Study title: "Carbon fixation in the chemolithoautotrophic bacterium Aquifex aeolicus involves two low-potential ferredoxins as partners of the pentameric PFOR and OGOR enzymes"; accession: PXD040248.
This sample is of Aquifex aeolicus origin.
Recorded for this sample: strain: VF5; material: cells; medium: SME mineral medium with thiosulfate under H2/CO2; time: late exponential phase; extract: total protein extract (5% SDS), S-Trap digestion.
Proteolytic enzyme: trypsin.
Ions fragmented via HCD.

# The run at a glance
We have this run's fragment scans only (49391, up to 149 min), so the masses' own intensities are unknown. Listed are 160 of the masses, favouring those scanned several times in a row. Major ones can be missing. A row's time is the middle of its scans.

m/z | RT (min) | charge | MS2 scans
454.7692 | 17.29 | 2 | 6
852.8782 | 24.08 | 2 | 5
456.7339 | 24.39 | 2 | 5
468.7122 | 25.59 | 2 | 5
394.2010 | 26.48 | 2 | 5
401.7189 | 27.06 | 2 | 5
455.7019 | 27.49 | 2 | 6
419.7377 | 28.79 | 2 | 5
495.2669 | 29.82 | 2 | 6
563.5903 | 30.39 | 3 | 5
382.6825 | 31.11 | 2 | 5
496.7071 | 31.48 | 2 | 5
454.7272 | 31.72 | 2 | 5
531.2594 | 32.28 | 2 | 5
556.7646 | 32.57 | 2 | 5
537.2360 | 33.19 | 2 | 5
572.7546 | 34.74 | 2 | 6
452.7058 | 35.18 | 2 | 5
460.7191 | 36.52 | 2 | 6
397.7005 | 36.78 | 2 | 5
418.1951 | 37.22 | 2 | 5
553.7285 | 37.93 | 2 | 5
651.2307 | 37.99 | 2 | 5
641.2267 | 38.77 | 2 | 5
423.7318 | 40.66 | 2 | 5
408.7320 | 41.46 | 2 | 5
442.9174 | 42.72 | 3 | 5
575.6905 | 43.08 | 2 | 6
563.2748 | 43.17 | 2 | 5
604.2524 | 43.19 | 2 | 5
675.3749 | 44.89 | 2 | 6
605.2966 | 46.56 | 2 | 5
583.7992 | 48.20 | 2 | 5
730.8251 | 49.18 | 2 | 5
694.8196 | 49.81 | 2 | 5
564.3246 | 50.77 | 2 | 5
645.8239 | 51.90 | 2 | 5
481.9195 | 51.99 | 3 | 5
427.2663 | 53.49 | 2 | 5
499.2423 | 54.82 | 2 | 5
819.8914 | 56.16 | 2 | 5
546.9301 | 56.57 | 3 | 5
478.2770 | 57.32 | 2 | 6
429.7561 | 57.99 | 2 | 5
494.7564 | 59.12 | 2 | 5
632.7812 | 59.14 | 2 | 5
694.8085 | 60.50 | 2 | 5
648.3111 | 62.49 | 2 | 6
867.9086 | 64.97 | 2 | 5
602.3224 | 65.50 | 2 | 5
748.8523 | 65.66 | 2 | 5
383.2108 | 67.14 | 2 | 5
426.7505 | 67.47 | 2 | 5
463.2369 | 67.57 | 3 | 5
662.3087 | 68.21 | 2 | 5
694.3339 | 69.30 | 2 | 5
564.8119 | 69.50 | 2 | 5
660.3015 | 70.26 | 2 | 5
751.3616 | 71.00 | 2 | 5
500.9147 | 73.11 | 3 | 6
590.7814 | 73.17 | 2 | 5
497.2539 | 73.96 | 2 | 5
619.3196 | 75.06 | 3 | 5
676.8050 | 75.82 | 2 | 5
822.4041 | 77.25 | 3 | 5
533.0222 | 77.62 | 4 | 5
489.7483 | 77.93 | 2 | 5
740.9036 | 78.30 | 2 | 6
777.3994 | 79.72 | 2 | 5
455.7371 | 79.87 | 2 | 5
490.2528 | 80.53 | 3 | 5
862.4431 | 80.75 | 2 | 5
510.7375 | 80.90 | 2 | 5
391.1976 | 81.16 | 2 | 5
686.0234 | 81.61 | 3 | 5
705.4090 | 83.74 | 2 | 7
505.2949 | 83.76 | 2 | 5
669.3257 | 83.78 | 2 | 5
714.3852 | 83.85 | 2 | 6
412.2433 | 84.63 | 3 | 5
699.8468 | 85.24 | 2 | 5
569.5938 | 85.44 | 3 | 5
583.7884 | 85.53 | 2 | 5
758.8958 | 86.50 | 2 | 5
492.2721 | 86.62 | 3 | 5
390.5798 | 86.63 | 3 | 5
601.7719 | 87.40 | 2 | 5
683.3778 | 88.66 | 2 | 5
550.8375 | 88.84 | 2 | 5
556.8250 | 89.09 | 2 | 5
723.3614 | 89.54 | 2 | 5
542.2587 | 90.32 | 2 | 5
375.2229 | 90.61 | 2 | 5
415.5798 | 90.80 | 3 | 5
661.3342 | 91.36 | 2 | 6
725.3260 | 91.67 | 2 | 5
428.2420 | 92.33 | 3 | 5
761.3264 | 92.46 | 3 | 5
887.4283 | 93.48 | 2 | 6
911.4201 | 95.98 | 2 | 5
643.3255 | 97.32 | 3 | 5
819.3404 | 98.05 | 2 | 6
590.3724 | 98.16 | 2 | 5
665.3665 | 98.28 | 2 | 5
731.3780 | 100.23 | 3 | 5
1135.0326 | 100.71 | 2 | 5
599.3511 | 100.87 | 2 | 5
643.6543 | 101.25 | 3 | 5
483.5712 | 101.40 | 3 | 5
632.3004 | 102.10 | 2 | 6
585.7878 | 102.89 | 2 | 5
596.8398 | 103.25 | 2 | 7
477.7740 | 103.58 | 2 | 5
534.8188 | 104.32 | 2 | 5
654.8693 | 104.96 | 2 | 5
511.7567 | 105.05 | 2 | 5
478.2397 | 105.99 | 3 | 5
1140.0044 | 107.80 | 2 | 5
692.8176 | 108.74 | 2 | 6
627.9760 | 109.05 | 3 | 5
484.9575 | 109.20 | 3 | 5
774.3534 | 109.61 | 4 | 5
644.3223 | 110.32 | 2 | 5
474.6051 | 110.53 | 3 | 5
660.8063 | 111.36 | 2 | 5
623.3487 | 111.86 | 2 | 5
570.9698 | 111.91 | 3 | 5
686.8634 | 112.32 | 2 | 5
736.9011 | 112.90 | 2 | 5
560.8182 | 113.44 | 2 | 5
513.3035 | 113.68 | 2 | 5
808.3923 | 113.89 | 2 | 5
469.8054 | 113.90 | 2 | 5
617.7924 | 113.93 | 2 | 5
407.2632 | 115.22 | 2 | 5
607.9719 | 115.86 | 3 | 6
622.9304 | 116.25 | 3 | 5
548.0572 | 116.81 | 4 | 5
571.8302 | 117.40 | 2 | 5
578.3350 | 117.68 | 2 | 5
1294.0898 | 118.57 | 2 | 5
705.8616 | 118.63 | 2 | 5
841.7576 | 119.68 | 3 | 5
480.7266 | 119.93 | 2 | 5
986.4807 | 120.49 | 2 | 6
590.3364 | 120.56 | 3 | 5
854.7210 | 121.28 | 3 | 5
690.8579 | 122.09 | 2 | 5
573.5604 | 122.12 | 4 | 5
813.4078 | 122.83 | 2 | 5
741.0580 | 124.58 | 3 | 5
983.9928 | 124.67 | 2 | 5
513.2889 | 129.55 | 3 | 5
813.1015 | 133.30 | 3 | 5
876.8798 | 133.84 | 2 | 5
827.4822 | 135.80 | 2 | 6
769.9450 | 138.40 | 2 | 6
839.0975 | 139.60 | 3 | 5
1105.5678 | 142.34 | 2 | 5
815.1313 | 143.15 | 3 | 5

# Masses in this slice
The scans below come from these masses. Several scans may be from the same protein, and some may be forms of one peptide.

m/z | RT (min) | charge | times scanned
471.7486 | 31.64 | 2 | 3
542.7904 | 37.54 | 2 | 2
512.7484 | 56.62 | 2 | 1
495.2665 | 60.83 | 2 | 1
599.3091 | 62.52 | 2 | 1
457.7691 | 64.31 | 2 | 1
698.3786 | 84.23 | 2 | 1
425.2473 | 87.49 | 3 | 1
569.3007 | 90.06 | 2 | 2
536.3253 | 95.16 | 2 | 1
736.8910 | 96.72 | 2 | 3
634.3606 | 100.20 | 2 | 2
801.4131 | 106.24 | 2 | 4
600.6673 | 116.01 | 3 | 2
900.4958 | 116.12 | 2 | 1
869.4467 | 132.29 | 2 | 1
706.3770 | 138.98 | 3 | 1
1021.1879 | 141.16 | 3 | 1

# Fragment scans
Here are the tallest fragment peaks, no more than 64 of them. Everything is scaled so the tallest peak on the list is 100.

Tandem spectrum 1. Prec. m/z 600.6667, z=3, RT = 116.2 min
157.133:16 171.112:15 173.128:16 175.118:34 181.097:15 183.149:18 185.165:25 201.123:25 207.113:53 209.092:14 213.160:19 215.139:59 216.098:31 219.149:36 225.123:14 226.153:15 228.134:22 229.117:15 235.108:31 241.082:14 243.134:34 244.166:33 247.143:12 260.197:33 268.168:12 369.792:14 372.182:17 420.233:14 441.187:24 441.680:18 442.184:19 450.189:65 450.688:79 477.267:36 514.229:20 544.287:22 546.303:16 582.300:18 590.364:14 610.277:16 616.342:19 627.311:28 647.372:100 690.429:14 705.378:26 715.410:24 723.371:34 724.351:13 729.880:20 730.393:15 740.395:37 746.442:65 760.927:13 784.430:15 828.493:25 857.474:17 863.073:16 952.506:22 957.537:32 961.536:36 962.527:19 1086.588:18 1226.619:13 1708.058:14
Ion assignments: 477.267 (y5) | 647.372 (y7) | 746.442 (y8) | 961.536 (y10) | 514.229 (b5) | 627.311 (b6) | 740.395 (b7) | 857.474 (y9-NH3) | 723.371 (b7-NH3)
Putative peptide: VGENNILVSQVGLSGSVK
How sure: 90%

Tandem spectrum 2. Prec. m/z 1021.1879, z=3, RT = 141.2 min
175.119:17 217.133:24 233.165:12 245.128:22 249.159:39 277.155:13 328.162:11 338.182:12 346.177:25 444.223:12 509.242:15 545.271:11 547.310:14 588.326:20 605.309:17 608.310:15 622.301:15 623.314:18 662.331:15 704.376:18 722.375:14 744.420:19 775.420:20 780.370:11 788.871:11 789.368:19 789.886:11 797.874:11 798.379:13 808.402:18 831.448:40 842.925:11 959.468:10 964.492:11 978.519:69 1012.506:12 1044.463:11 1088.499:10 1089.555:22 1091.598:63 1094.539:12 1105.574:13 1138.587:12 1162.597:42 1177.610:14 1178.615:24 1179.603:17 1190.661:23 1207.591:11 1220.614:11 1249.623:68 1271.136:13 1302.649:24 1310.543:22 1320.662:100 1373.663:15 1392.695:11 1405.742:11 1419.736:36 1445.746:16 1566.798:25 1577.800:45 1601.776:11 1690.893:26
Ion assignments: 175.119 (y1) | 338.182 (y2) | 588.326 (y4) | 744.420 (y6) | 831.448 (y7) | 978.519 (y8) | 1091.598 (y9) | 1190.661 (y10) | 1405.742 (y12) | 1577.800 (y14) | 1690.893 (y15) | 1138.587 (y21(2+)) | 1392.695 (y25(2+)) | 277.155 (b2) | 249.159 (a2) | 346.177 (PFT internal) | 509.242 (YPFT internal) | 608.310 (PFTYV internal)
Putative peptide: IYPFTYVGDNTVIGDNTVIFSGVHIYR picked at isotope +1
How sure: 95%

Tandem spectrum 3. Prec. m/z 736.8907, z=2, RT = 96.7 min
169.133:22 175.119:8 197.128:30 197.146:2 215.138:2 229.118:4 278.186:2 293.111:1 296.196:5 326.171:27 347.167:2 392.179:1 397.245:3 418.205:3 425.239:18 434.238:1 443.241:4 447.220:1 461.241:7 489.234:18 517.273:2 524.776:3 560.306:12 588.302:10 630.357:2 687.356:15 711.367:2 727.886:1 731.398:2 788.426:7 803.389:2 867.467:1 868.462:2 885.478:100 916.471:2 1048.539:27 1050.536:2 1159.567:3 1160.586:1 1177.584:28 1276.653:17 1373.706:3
Ion assignments: 175.119 (y1) | 347.167 (y3) | 418.205 (y4) | 517.273 (y5) | 630.357 (y6) | 731.398 (y7) | 788.426 (y8) | 885.478 (y9) | 443.241 (y9(2+)) | 1048.539 (y10) | 524.776 (y10(2+)) | 1177.584 (y11) | 1276.653 (y12) | 1373.706 (y13) | 687.356 (y13(2+)) | 197.128 (b2) | 296.196 (b3) | 425.239 (b4) | 588.302 (b5) | 867.467 (y9-H2O) | 434.238 (y9-H2O(2+)) | 1159.567 (y11-H2O) | 278.186 (b3-H2O) | 169.133 (a2) | 397.245 (a4) | 560.306 (a5) | 727.886 (precursor-H2O(2+)) | 215.138 (TI internal) | 229.118 (VE internal) | 293.111 (EY internal) | 326.171 (PVE internal) | 392.179 (VEY internal) | 489.234 (PVEY internal)
Putative peptide: VPVEYPGTIVAGDR
How sure: 99%

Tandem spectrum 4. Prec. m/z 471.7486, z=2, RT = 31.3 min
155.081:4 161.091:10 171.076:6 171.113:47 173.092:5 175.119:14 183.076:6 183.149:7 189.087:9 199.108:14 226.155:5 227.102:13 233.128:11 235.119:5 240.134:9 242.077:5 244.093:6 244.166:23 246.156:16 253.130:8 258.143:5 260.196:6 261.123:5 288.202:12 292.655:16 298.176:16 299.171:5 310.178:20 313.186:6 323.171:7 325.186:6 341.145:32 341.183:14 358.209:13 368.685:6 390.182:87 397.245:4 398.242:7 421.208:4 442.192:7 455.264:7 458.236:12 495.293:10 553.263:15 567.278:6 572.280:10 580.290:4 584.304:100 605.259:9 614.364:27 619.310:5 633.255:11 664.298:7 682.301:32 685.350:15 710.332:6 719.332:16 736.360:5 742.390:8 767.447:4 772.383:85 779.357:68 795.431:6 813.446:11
Ion assignments: 244.166 (y2) | 358.209 (y3) | 584.304 (y5) | 292.655 (y5(2+)) | 685.350 (y6) | 772.383 (y7) | 171.113 (b2) | 258.143 (b3) | 226.155 (y2-H2O) | 240.134 (b3-H2O) | 341.183 (b4-H2O) | 567.278 (b6-H2O) | 682.301 (b7-NH3) | 779.357 (b8-NH3) | 161.091 (ST-CO internal) | 171.076 (ST-H2O internal) | 189.087 (ST internal) | 199.108 (TP internal) | 227.102 (PE internal) | 244.093 (EN internal) | 341.145 (PEN internal) | 442.192 (TPEN internal)
Putative peptide: GISTPENPK
How sure: 99%

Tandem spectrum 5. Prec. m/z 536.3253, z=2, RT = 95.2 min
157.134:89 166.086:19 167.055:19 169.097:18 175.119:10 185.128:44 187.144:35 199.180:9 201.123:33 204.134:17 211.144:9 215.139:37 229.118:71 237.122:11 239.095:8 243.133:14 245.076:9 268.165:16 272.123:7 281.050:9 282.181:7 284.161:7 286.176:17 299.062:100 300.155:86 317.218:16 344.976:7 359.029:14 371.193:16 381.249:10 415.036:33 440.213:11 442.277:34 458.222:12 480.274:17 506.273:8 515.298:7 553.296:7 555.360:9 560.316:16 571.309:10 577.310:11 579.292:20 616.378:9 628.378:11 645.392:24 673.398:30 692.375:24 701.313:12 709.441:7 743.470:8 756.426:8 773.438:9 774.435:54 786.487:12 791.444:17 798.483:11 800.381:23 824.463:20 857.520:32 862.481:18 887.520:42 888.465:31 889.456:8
Ion assignments: 204.134 (y2) | 317.218 (y3) | 645.392 (y6) | 774.435 (y7) | 887.520 (y8) | 185.128 (b2) | 756.426 (y7-H2O) | 157.134 (a2) | 458.222 (IENT internal)
Putative peptide: ALIENTLIGK
How sure: 99%

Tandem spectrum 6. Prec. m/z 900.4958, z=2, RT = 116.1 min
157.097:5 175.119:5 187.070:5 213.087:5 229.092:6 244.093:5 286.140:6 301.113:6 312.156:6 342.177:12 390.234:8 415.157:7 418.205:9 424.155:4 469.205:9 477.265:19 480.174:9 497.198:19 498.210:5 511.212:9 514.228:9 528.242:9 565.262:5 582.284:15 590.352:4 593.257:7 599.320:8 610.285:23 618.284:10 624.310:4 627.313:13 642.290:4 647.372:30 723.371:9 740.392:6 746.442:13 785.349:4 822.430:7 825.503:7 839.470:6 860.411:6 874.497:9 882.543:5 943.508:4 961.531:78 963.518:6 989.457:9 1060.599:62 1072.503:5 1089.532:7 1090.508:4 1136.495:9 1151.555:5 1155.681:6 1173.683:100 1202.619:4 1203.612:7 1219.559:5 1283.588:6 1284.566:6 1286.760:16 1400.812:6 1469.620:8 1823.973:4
The same neutral mass as scan 1, in a different charge state and at about the same time. Shared peaks include scan 1's b5, b6, b7, y5, y7, y8 and y10.
Ion assignments: 390.234 (y4) | 477.265 (y5) | 590.352 (y6) | 647.372 (y7) | 746.442 (y8) | 874.497 (y9) | 961.531 (y10) | 1060.599 (y11) | 1173.683 (y12) | 1286.760 (y13) | 1400.812 (y14) | 157.097 (b2) | 286.140 (b3) | 514.228 (b5) | 627.313 (b6) | 740.392 (b7) | 839.470 (b8) | 943.508 (y10-H2O) | 1155.681 (y12-H2O) | 497.198 (b5-NH3) | 610.285 (b6-NH3) | 723.371 (b7-NH3) | 822.430 (b8-NH3) | 187.070 (GE internal) | 229.092 (NN internal) | 244.093 (EN internal) | 301.113 (GEN internal) | 342.177 (NNI internal) | 415.157 (GENN internal)
Putative peptide: VGENNILVSQVGLSGSVK
How sure: 99%
Apparently also in the isolation window: ETVGEFM[+15.9949]EEIAEGEGR (2+, m/z 899.89): 175.119 (y1) | 418.205 (y4) | 618.284 (y6) | 860.411 (y8) | 989.457 (y9) | 1136.495 (y10) | 1469.620 (y13)

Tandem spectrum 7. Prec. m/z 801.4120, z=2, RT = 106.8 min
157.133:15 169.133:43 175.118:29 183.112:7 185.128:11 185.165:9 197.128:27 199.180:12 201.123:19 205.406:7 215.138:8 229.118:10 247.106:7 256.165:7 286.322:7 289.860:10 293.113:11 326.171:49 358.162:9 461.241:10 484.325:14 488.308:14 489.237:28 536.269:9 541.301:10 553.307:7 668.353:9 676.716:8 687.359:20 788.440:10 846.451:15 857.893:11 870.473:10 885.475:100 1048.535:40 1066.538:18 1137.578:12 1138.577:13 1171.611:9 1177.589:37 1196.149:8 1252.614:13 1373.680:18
Compared with scan 3, this peptide measures about 129.04 Da heavier. Recurring here: that scan's y1, y8, y9, y10, y11, y13 and y13(2+). Moved by the same mass: scan 3's b2 to 326.171 (b3 here).
Ion assignments: 175.118 (y1) | 788.440 (y8) | 885.475 (y9) | 1048.535 (y10) | 1177.589 (y11) | 1373.680 (y13) | 687.359 (y13(2+)) | 229.118 (b2) | 326.171 (b3) | 536.269 (b5-H2O) | 201.123 (a2) | 169.133 (VP-CO internal) | 197.128 (VP internal) | 215.138 (TI internal) | 293.113 (EY internal) | 489.237 (PVEY internal)
Putative peptide: EVPVEYPGTIVAGDR
How sure: 99%

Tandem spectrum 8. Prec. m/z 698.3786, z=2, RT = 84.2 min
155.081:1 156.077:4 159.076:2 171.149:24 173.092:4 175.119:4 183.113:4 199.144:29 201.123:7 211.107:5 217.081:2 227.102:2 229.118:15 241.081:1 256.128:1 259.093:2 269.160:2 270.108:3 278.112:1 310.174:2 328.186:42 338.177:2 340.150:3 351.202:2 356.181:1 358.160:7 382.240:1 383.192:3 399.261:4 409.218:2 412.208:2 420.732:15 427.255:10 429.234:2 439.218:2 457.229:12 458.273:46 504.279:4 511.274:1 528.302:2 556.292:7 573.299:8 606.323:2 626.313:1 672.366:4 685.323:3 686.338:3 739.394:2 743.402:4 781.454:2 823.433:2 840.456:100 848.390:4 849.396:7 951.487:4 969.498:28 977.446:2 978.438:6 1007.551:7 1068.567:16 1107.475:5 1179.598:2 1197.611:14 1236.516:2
Ion assignments: 175.119 (y1) | 458.273 (y4) | 573.299 (y5) | 672.366 (y6) | 743.402 (y7) | 840.456 (y8) | 420.732 (y8(2+)) | 969.498 (y9) | 1068.567 (y10) | 1197.611 (y11) | 199.144 (b2) | 328.186 (b3) | 427.255 (b4) | 556.292 (b5) | 823.433 (y8-NH3) | 951.487 (y9-H2O) | 1179.598 (y11-H2O) | 310.174 (b3-H2O) | 171.149 (a2) | 399.261 (a4) | 528.302 (a5) | 201.123 (VE-CO internal) | 211.107 (VE-H2O internal) | 227.102 (EP internal) | 229.118 (VE internal) | 340.150 (EVE-H2O internal) | 358.160 (EVE internal) | 383.192 (PAVD internal) | 457.229 (VEVE internal)
Putative peptide: VVEVEPAVDPVSR
How sure: 99%

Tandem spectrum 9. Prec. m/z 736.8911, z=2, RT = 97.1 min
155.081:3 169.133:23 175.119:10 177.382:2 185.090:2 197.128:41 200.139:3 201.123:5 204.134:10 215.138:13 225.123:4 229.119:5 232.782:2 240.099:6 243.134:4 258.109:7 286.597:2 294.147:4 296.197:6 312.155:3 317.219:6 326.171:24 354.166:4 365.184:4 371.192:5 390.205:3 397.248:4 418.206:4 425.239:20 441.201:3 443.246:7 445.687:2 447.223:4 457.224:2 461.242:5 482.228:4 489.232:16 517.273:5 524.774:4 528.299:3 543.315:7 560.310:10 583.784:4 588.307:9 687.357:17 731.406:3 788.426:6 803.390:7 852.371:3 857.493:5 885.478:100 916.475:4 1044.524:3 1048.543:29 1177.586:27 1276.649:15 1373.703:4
Same precursor as scan 3 and at about the same time. Recurring here: that scan's y9, y9(2+), y10, y10(2+), y11, y12, y13 and y13(2+).
Ion assignments: 175.119 (y1) | 418.206 (y4) | 517.273 (y5) | 731.406 (y7) | 788.426 (y8) | 885.478 (y9) | 443.246 (y9(2+)) | 1048.543 (y10) | 524.774 (y10(2+)) | 1177.586 (y11) | 1276.649 (y12) | 1373.703 (y13) | 687.357 (y13(2+)) | 197.128 (b2) | 296.197 (b3) | 425.239 (b4) | 588.307 (b5) | 169.133 (a2) | 397.248 (a4) | 560.310 (a5) | 155.081 (PG internal) | 201.123 (VE-CO internal) | 215.138 (TI internal) | 229.119 (VE internal) | 326.171 (PVE internal) | 489.232 (PVEY internal)
Putative peptide: VPVEYPGTIVAGDR
How sure: 99%

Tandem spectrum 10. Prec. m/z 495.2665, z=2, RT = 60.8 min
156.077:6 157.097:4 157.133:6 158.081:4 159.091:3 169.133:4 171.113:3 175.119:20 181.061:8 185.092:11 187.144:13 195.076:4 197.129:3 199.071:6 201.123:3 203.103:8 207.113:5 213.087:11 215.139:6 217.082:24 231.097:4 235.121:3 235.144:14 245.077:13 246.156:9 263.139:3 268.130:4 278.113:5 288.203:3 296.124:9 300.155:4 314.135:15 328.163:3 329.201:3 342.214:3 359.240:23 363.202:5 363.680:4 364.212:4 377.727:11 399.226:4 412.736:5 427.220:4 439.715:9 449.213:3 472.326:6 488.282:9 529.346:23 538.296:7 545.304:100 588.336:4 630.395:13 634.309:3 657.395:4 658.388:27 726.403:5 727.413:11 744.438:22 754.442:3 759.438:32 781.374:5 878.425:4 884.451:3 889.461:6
Ion assignments: 175.119 (y1) | 246.156 (y2) | 359.240 (y3) | 488.282 (y4) | 545.304 (y5) | 658.388 (y6) | 759.438 (y7) | 231.097 (b2) | 342.214 (y3-NH3) | 213.087 (b2-H2O) | 314.135 (b3-H2O) | 427.220 (b4-H2O) | 203.103 (a2) | 171.113 (LG internal) | 187.144 (TL-CO internal) | 197.129 (TL-H2O internal) | 215.139 (TL internal) | 300.155 (LGE internal)
Putative peptide: ETTLGEIAR
How sure: 99%

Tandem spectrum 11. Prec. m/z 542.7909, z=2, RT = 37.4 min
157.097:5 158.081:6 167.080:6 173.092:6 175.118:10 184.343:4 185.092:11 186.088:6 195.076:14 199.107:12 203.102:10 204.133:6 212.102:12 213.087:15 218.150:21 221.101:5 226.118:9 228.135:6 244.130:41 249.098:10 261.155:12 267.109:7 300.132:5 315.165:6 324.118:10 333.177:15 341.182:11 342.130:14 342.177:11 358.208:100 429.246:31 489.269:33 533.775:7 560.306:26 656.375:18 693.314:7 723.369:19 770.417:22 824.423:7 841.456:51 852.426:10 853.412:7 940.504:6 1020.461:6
Ion assignments: 261.155 (y2) | 358.208 (y3) | 429.246 (y4) | 656.375 (y6) | 770.417 (y7) | 841.456 (y8) | 940.504 (y9) | 244.130 (b3) | 315.165 (b4) | 824.423 (b9) | 341.182 (y3-NH3) | 226.118 (b3-H2O) | 157.097 (GV internal) | 186.088 (AN internal) | 212.102 (PN internal) | 228.135 (NL internal) | 300.132 (ANN internal) | 342.177 (NNL internal)
Putative peptide: SGVANNLAPNK
How sure: 99%

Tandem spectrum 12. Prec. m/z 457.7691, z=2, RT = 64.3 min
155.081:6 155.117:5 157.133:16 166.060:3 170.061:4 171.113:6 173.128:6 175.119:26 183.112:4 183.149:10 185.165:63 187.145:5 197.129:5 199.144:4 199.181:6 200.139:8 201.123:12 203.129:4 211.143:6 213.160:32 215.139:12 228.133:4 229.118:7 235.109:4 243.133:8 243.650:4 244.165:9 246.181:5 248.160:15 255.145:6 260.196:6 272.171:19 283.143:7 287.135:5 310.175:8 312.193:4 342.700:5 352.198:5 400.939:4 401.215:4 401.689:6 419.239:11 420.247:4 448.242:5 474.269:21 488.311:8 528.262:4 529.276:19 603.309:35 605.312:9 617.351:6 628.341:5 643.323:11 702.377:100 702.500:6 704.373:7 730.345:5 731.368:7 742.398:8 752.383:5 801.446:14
Ion assignments: 175.119 (y1) | 474.269 (y4) | 603.309 (y5) | 702.377 (y6) | 801.446 (y7) | 213.160 (b2) | 287.135 (y2-NH3) | 185.165 (a2) | 171.113 (GI internal) | 199.144 (VV internal) | 201.123 (VE-CO internal) | 215.139 (IE-CO internal) | 229.118 (VE internal) | 243.133 (IE internal)
Putative peptide: IVVEGIER
How sure: 99%

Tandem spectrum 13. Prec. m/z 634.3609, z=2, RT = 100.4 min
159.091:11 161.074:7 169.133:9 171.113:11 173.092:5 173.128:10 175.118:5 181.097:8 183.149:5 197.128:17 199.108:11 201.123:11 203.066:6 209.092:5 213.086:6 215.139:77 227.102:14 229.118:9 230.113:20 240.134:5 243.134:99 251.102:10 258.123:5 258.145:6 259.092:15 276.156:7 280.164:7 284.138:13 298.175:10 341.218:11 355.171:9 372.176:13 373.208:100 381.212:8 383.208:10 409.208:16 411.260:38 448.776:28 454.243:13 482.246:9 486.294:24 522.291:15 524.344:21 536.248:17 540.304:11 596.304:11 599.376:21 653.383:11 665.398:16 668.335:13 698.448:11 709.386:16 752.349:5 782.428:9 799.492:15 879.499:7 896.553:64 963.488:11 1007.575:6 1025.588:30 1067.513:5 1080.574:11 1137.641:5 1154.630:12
Ion assignments: 276.156 (y2) | 373.208 (y3) | 486.294 (y4) | 599.376 (y5) | 698.448 (y6) | 799.492 (y7) | 896.553 (y8) | 448.776 (y8(2+)) | 1025.588 (y9) | 1154.630 (y10) | 243.134 (b2) | 372.176 (b3) | 782.428 (b7) | 258.145 (y2-H2O) | 1007.575 (y9-H2O) | 215.139 (a2) | 171.113 (PT-CO internal) | 173.128 (TV-CO internal) | 181.097 (PT-H2O internal) | 199.108 (PT internal) | 201.123 (TV internal) | 209.092 (EP-H2O internal) | 227.102 (EP internal) | 259.092 (EE internal) | 280.164 (PTV-H2O internal) | 298.175 (PTV internal) | 411.260 (PTVL internal) | 524.344 (PTVLI internal)
Putative peptide: IEEPTVLIPEK
How sure: 99%

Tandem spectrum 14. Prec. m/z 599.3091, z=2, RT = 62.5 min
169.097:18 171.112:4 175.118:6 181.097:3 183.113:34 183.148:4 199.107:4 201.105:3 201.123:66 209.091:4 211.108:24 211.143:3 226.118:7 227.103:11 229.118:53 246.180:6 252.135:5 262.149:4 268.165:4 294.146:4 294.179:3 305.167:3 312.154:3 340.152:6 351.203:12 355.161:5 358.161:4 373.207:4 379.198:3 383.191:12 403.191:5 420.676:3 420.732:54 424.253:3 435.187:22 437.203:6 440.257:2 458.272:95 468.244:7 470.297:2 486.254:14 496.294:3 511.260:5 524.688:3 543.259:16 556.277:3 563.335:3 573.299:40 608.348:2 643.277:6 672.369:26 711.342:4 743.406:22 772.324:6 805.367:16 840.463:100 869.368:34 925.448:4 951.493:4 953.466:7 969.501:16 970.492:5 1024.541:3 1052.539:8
Against scan 8, the neutral mass is about 198.14 Da lighter. Recurring here: that scan's y1, y4, y5, y6, y7, y8, y8(2+) and y9. Shifted by that mass: that scan's b4 to 229.118 (b2 here), b5 to 358.161 (b3 here).
Ion assignments: 175.118 (y1) | 262.149 (y2) | 458.272 (y4) | 573.299 (y5) | 672.369 (y6) | 743.406 (y7) | 840.463 (y8) | 420.732 (y8(2+)) | 969.501 (y9) | 229.118 (b2) | 358.161 (b3) | 440.257 (y4-H2O) | 556.277 (y5-NH3) | 951.493 (y9-H2O) | 211.108 (b2-H2O) | 340.152 (b3-H2O) | 437.203 (b4-H2O) | 201.123 (a2) | 169.097 (PA internal) | 171.112 (AV internal) | 199.107 (EP-CO internal) | 209.091 (EP-H2O internal) | 227.103 (EP internal) | 268.165 (PAV internal) | 312.154 (VDP internal) | 383.191 (PAVD internal)
Putative peptide: EVEPAVDPVSR
How sure: 99%

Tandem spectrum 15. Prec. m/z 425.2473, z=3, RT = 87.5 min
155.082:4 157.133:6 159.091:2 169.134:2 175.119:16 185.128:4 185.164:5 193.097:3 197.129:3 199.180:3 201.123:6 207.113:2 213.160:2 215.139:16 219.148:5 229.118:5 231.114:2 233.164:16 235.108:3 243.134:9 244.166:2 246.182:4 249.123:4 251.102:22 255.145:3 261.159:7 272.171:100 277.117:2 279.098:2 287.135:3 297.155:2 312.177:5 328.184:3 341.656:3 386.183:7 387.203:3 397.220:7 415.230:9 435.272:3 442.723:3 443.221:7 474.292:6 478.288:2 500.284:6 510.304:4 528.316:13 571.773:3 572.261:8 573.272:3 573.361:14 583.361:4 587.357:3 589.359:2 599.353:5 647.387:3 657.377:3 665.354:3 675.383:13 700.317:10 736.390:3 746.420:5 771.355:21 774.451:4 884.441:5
Ion assignments: 175.119 (y1) | 272.171 (y2) | 387.203 (y3) | 500.284 (y4) | 599.353 (y5) | 746.420 (y6) | 415.230 (b4) | 528.316 (b5) | 675.383 (b6) | 774.451 (b7) | 255.145 (y2-NH3) | 297.155 (b3-NH3) | 397.220 (b4-H2O) | 510.304 (b5-H2O) | 657.377 (b6-H2O) | 647.387 (a6) | 185.164 (VI-CO internal) | 197.129 (TL-H2O internal) | 201.123 (ID-CO internal) | 213.160 (VI internal) | 215.139 (TL internal) | 229.118 (ID internal) | 233.164 (LF-CO internal) | 261.159 (LF internal) | 287.135 (GQT internal) | 328.184 (VID internal)
Putative peptide: KGQTLFVIDPR
How sure: 99%
Apparently also in the isolation window: LEFLAQEMHR (3+, m/z 425.22): 243.134 (b2) | 312.177 (y2) | 443.221 (y3) | 572.261 (y4) | 700.317 (y5) | 771.355 (y6) | 884.441 (y7)

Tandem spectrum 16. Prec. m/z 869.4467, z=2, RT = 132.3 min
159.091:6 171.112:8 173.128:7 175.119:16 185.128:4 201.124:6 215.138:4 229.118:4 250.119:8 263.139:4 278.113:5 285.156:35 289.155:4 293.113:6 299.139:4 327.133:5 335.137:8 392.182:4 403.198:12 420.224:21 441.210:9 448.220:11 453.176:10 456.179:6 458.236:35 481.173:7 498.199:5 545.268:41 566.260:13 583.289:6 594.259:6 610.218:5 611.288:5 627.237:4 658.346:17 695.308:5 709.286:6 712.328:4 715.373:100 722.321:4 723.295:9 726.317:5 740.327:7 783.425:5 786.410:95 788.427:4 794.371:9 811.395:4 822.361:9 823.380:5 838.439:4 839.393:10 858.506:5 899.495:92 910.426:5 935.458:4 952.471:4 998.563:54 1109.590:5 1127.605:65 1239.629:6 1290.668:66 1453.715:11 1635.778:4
Ion assignments: 175.119 (y1) | 458.236 (y4) | 545.268 (y5) | 658.346 (y6) | 715.373 (y7) | 786.410 (y8) | 899.495 (y9) | 998.563 (y10) | 1127.605 (y11) | 1290.668 (y12) | 171.112 (b2) | 285.156 (b3) | 448.220 (b4) | 611.288 (b5) | 740.327 (b6) | 839.393 (b7) | 952.471 (b8) | 441.210 (y4-NH3) | 1109.590 (y11-H2O) | 594.259 (b5-NH3) | 722.321 (b6-H2O) | 723.295 (b6-NH3) | 822.361 (b7-NH3) | 935.458 (b8-NH3) | 420.224 (a4) | 583.289 (a5) | 712.328 (a6) | 811.395 (a7) | 173.128 (LS-CO internal) | 185.128 (LA internal) | 201.124 (LS internal) | 229.118 (EV internal) | 250.119 (NY-CO internal) | 278.113 (NY internal) | 293.113 (YE internal) | 299.139 (YY-CO internal) | 327.133 (YY internal) | 335.137 (GNY internal) | 392.182 (YEV internal) | 456.179 (YYE internal) | 498.199 (GNYY internal)
Putative peptide: LGNYYEVLAGLSPGER
How sure: 99%

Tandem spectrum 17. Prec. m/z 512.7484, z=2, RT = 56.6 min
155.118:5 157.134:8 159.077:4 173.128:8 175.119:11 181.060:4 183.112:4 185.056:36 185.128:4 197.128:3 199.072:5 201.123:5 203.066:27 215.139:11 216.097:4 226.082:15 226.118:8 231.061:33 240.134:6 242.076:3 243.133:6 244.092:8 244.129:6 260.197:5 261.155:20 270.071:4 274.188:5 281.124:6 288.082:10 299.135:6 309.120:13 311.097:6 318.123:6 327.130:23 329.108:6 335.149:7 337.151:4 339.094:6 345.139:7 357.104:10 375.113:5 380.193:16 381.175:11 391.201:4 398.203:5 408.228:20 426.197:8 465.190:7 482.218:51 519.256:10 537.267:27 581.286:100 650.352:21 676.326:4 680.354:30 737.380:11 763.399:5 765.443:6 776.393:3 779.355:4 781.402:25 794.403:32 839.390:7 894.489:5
Ion assignments: 175.119 (y1) | 335.149 (y2) | 482.218 (y3) | 581.286 (y4) | 680.354 (y5) | 781.402 (y6) | 391.201 (y6(2+)) | 244.092 (b2) | 345.139 (b3) | 318.123 (y2-NH3) | 465.190 (y3-NH3) | 226.082 (b2-H2O) | 327.130 (b3-H2O) | 426.197 (b4-H2O) | 216.097 (a2)
Putative peptide: ENTVVFC[+57.0215]R
How sure: 99%
Apparently also in the isolation window: DDGSIEFNK (2+, m/z 512.73): 231.061 (b2) | 261.155 (y2) | 288.082 (b3) | 375.113 (b4) | 537.267 (y4) | 650.352 (y5) | 737.380 (y6) | 794.403 (y7)

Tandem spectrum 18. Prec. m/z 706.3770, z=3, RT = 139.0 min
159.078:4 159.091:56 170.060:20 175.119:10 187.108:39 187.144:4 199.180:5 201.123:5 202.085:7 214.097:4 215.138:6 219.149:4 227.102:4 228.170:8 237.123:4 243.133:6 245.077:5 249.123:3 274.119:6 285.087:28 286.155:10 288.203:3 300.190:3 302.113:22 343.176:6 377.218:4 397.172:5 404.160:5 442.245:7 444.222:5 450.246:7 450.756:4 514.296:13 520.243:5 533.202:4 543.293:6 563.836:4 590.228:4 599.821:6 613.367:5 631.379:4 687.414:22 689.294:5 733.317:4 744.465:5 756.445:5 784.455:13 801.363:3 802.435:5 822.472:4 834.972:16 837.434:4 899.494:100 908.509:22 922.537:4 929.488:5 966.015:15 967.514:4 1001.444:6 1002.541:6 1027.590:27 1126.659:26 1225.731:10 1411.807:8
Ion assignments: 175.119 (y1) | 288.203 (y2) | 687.414 (y6) | 802.435 (y7) | 899.494 (y8) | 450.246 (y8(2+)) | 1027.590 (y9) | 514.296 (y9(2+)) | 1126.659 (y10) | 563.836 (y10(2+)) | 1225.731 (y11) | 613.367 (y11(2+)) | 1411.807 (y12) | 784.455 (y14(2+)) | 834.972 (y15(2+)) | 908.509 (y16(2+)) | 966.015 (y17(2+)) | 302.113 (b2) | 274.119 (a2) | 159.078 (TG internal) | 187.144 (TL-CO internal) | 215.138 (TL internal) | 228.170 (VK internal) | 249.123 (FT internal) | 286.155 (VW internal) | 343.176 (GVW internal) | 442.245 (GVWV internal) | 444.222 (TGVW internal) | 159.091 (immonium W)
Putative peptide: WDFTGVWVVKPDGTLQLR
How sure: 99%

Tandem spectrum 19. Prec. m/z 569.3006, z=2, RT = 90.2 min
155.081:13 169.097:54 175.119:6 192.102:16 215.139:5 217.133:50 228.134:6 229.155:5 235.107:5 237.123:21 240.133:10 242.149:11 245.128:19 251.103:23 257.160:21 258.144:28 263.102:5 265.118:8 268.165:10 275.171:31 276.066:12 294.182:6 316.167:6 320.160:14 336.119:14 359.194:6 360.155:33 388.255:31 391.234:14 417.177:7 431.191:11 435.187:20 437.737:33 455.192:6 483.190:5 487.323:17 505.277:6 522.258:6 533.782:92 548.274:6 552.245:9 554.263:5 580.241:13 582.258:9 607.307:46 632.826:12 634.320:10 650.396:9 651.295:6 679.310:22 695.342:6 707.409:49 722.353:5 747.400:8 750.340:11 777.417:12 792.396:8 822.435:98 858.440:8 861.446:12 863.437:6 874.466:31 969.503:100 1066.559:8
Ion assignments: 275.171 (y2) | 388.255 (y3) | 487.323 (y4) | 707.409 (y6) | 822.435 (y7) | 969.503 (y8) | 1066.559 (y9) | 533.782 (y9(2+)) | 169.097 (b2) | 316.167 (b3) | 431.191 (b4) | 750.340 (b7) | 863.437 (b8) | 257.160 (y2-H2O) | 258.144 (y2-NH3) | 722.353 (a7) | 217.133 (PF-CO internal) | 235.107 (FD-CO internal) | 242.149 (IQ internal) | 245.128 (PF internal) | 263.102 (FD internal) | 320.160 (GYV internal) | 336.119 (DGY internal) | 360.155 (PFD internal) | 417.177 (PFDG internal) | 435.187 (DGYV internal) | 483.190 (FDGY internal) | 580.241 (PFDGY internal) | 679.310 (PFDGYV internal)
Putative peptide: APFDGYVIQK
How sure: 99%

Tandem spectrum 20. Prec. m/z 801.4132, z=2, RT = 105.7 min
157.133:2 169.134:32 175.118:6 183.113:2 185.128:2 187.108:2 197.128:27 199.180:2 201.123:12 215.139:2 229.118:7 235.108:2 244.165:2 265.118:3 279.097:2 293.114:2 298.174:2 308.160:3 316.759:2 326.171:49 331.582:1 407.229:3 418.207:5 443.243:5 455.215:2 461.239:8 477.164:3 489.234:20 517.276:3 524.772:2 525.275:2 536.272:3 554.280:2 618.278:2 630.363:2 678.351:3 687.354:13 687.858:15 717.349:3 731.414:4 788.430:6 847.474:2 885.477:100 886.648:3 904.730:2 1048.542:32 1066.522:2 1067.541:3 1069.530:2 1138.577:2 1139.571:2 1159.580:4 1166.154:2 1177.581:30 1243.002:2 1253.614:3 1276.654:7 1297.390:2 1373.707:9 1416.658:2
The same precursor as scan 7. Recurring here: that scan's b3, y1, y8, y9, y10, y11, y13 and y13(2+).
Ion assignments: 175.118 (y1) | 418.207 (y4) | 517.276 (y5) | 630.363 (y6) | 731.414 (y7) | 788.430 (y8) | 885.477 (y9) | 443.243 (y9(2+)) | 1048.542 (y10) | 524.772 (y10(2+)) | 1177.581 (y11) | 1276.654 (y12) | 1373.707 (y13) | 687.354 (y13(2+)) | 229.118 (b2) | 326.171 (b3) | 554.280 (b5) | 717.349 (b6) | 1159.580 (y11-H2O) | 678.351 (y13-H2O(2+)) | 308.160 (b3-H2O) | 407.229 (b4-H2O) | 536.272 (b5-H2O) | 1067.541 (b10-H2O) | 201.123 (a2) | 298.174 (a3) | 169.134 (VP-CO internal) | 197.128 (VP internal) | 215.139 (TI internal) | 265.118 (EY-CO internal) | 293.114 (EY internal) | 489.234 (PVEY internal) | 525.275 (y10(2+) 13C) | 687.858 (y13(2+) 13C)
Putative peptide: EVPVEYPGTIVAGDR
How sure: 99%

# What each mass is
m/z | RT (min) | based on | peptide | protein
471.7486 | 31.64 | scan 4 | GISTPENPK | lpxD
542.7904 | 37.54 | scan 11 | SGVANNLAPNK | lpxD
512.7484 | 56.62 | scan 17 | ENTVVFC[+57.0215]R | lpxD
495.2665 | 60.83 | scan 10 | ETTLGEIAR | lpxD
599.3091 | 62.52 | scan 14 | EVEPAVDPVSR | acrE
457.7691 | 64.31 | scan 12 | IVVEGIER | acrE
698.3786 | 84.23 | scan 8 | VVEVEPAVDPVSR | acrE
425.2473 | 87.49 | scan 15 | KGQTLFVIDPR | acrE
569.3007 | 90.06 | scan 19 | APFDGYVIQK | acrE
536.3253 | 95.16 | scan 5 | ALIENTLIGK | lpxD
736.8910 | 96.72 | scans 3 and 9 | VPVEYPGTIVAGDR | acrE
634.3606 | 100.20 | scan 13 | IEEPTVLIPEK | acrE
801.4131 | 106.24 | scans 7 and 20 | EVPVEYPGTIVAGDR | acrE
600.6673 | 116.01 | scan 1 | VGENNILVSQVGLSGSVK | lpxD
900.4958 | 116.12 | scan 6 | VGENNILVSQVGLSGSVK | lpxD
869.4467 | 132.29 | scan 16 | LGNYYEVLAGLSPGER | acrE
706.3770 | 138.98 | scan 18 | WDFTGVWVVKPDGTLQLR | acrE
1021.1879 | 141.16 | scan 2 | IYPFTYVGDNTVIGDNTVIFSGVHIYR picked at isotope +1 | lpxD

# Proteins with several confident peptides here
- Scans 1, 2, 4, 5, 6, 10, 11 and 17: 7 peptides of UDP-3-O-acylglucosamine N-acyltransferase (lpxD, O66817). These scans cover residues 2-10, 26-42, 130-156, 212-221, 237-254 and 283-293 of its 326 residues.
- Scans 3, 7, 8, 9, 12, 13, 14, 15, 16, 18, 19 and 20: 10 peptides of Acriflavin resistance protein AcrE (acrE, O66917). These scans cover residues 55-69, 93-103, 196-205, 262-274, 301-311, 317-334 and 342-365 of its 374 residues.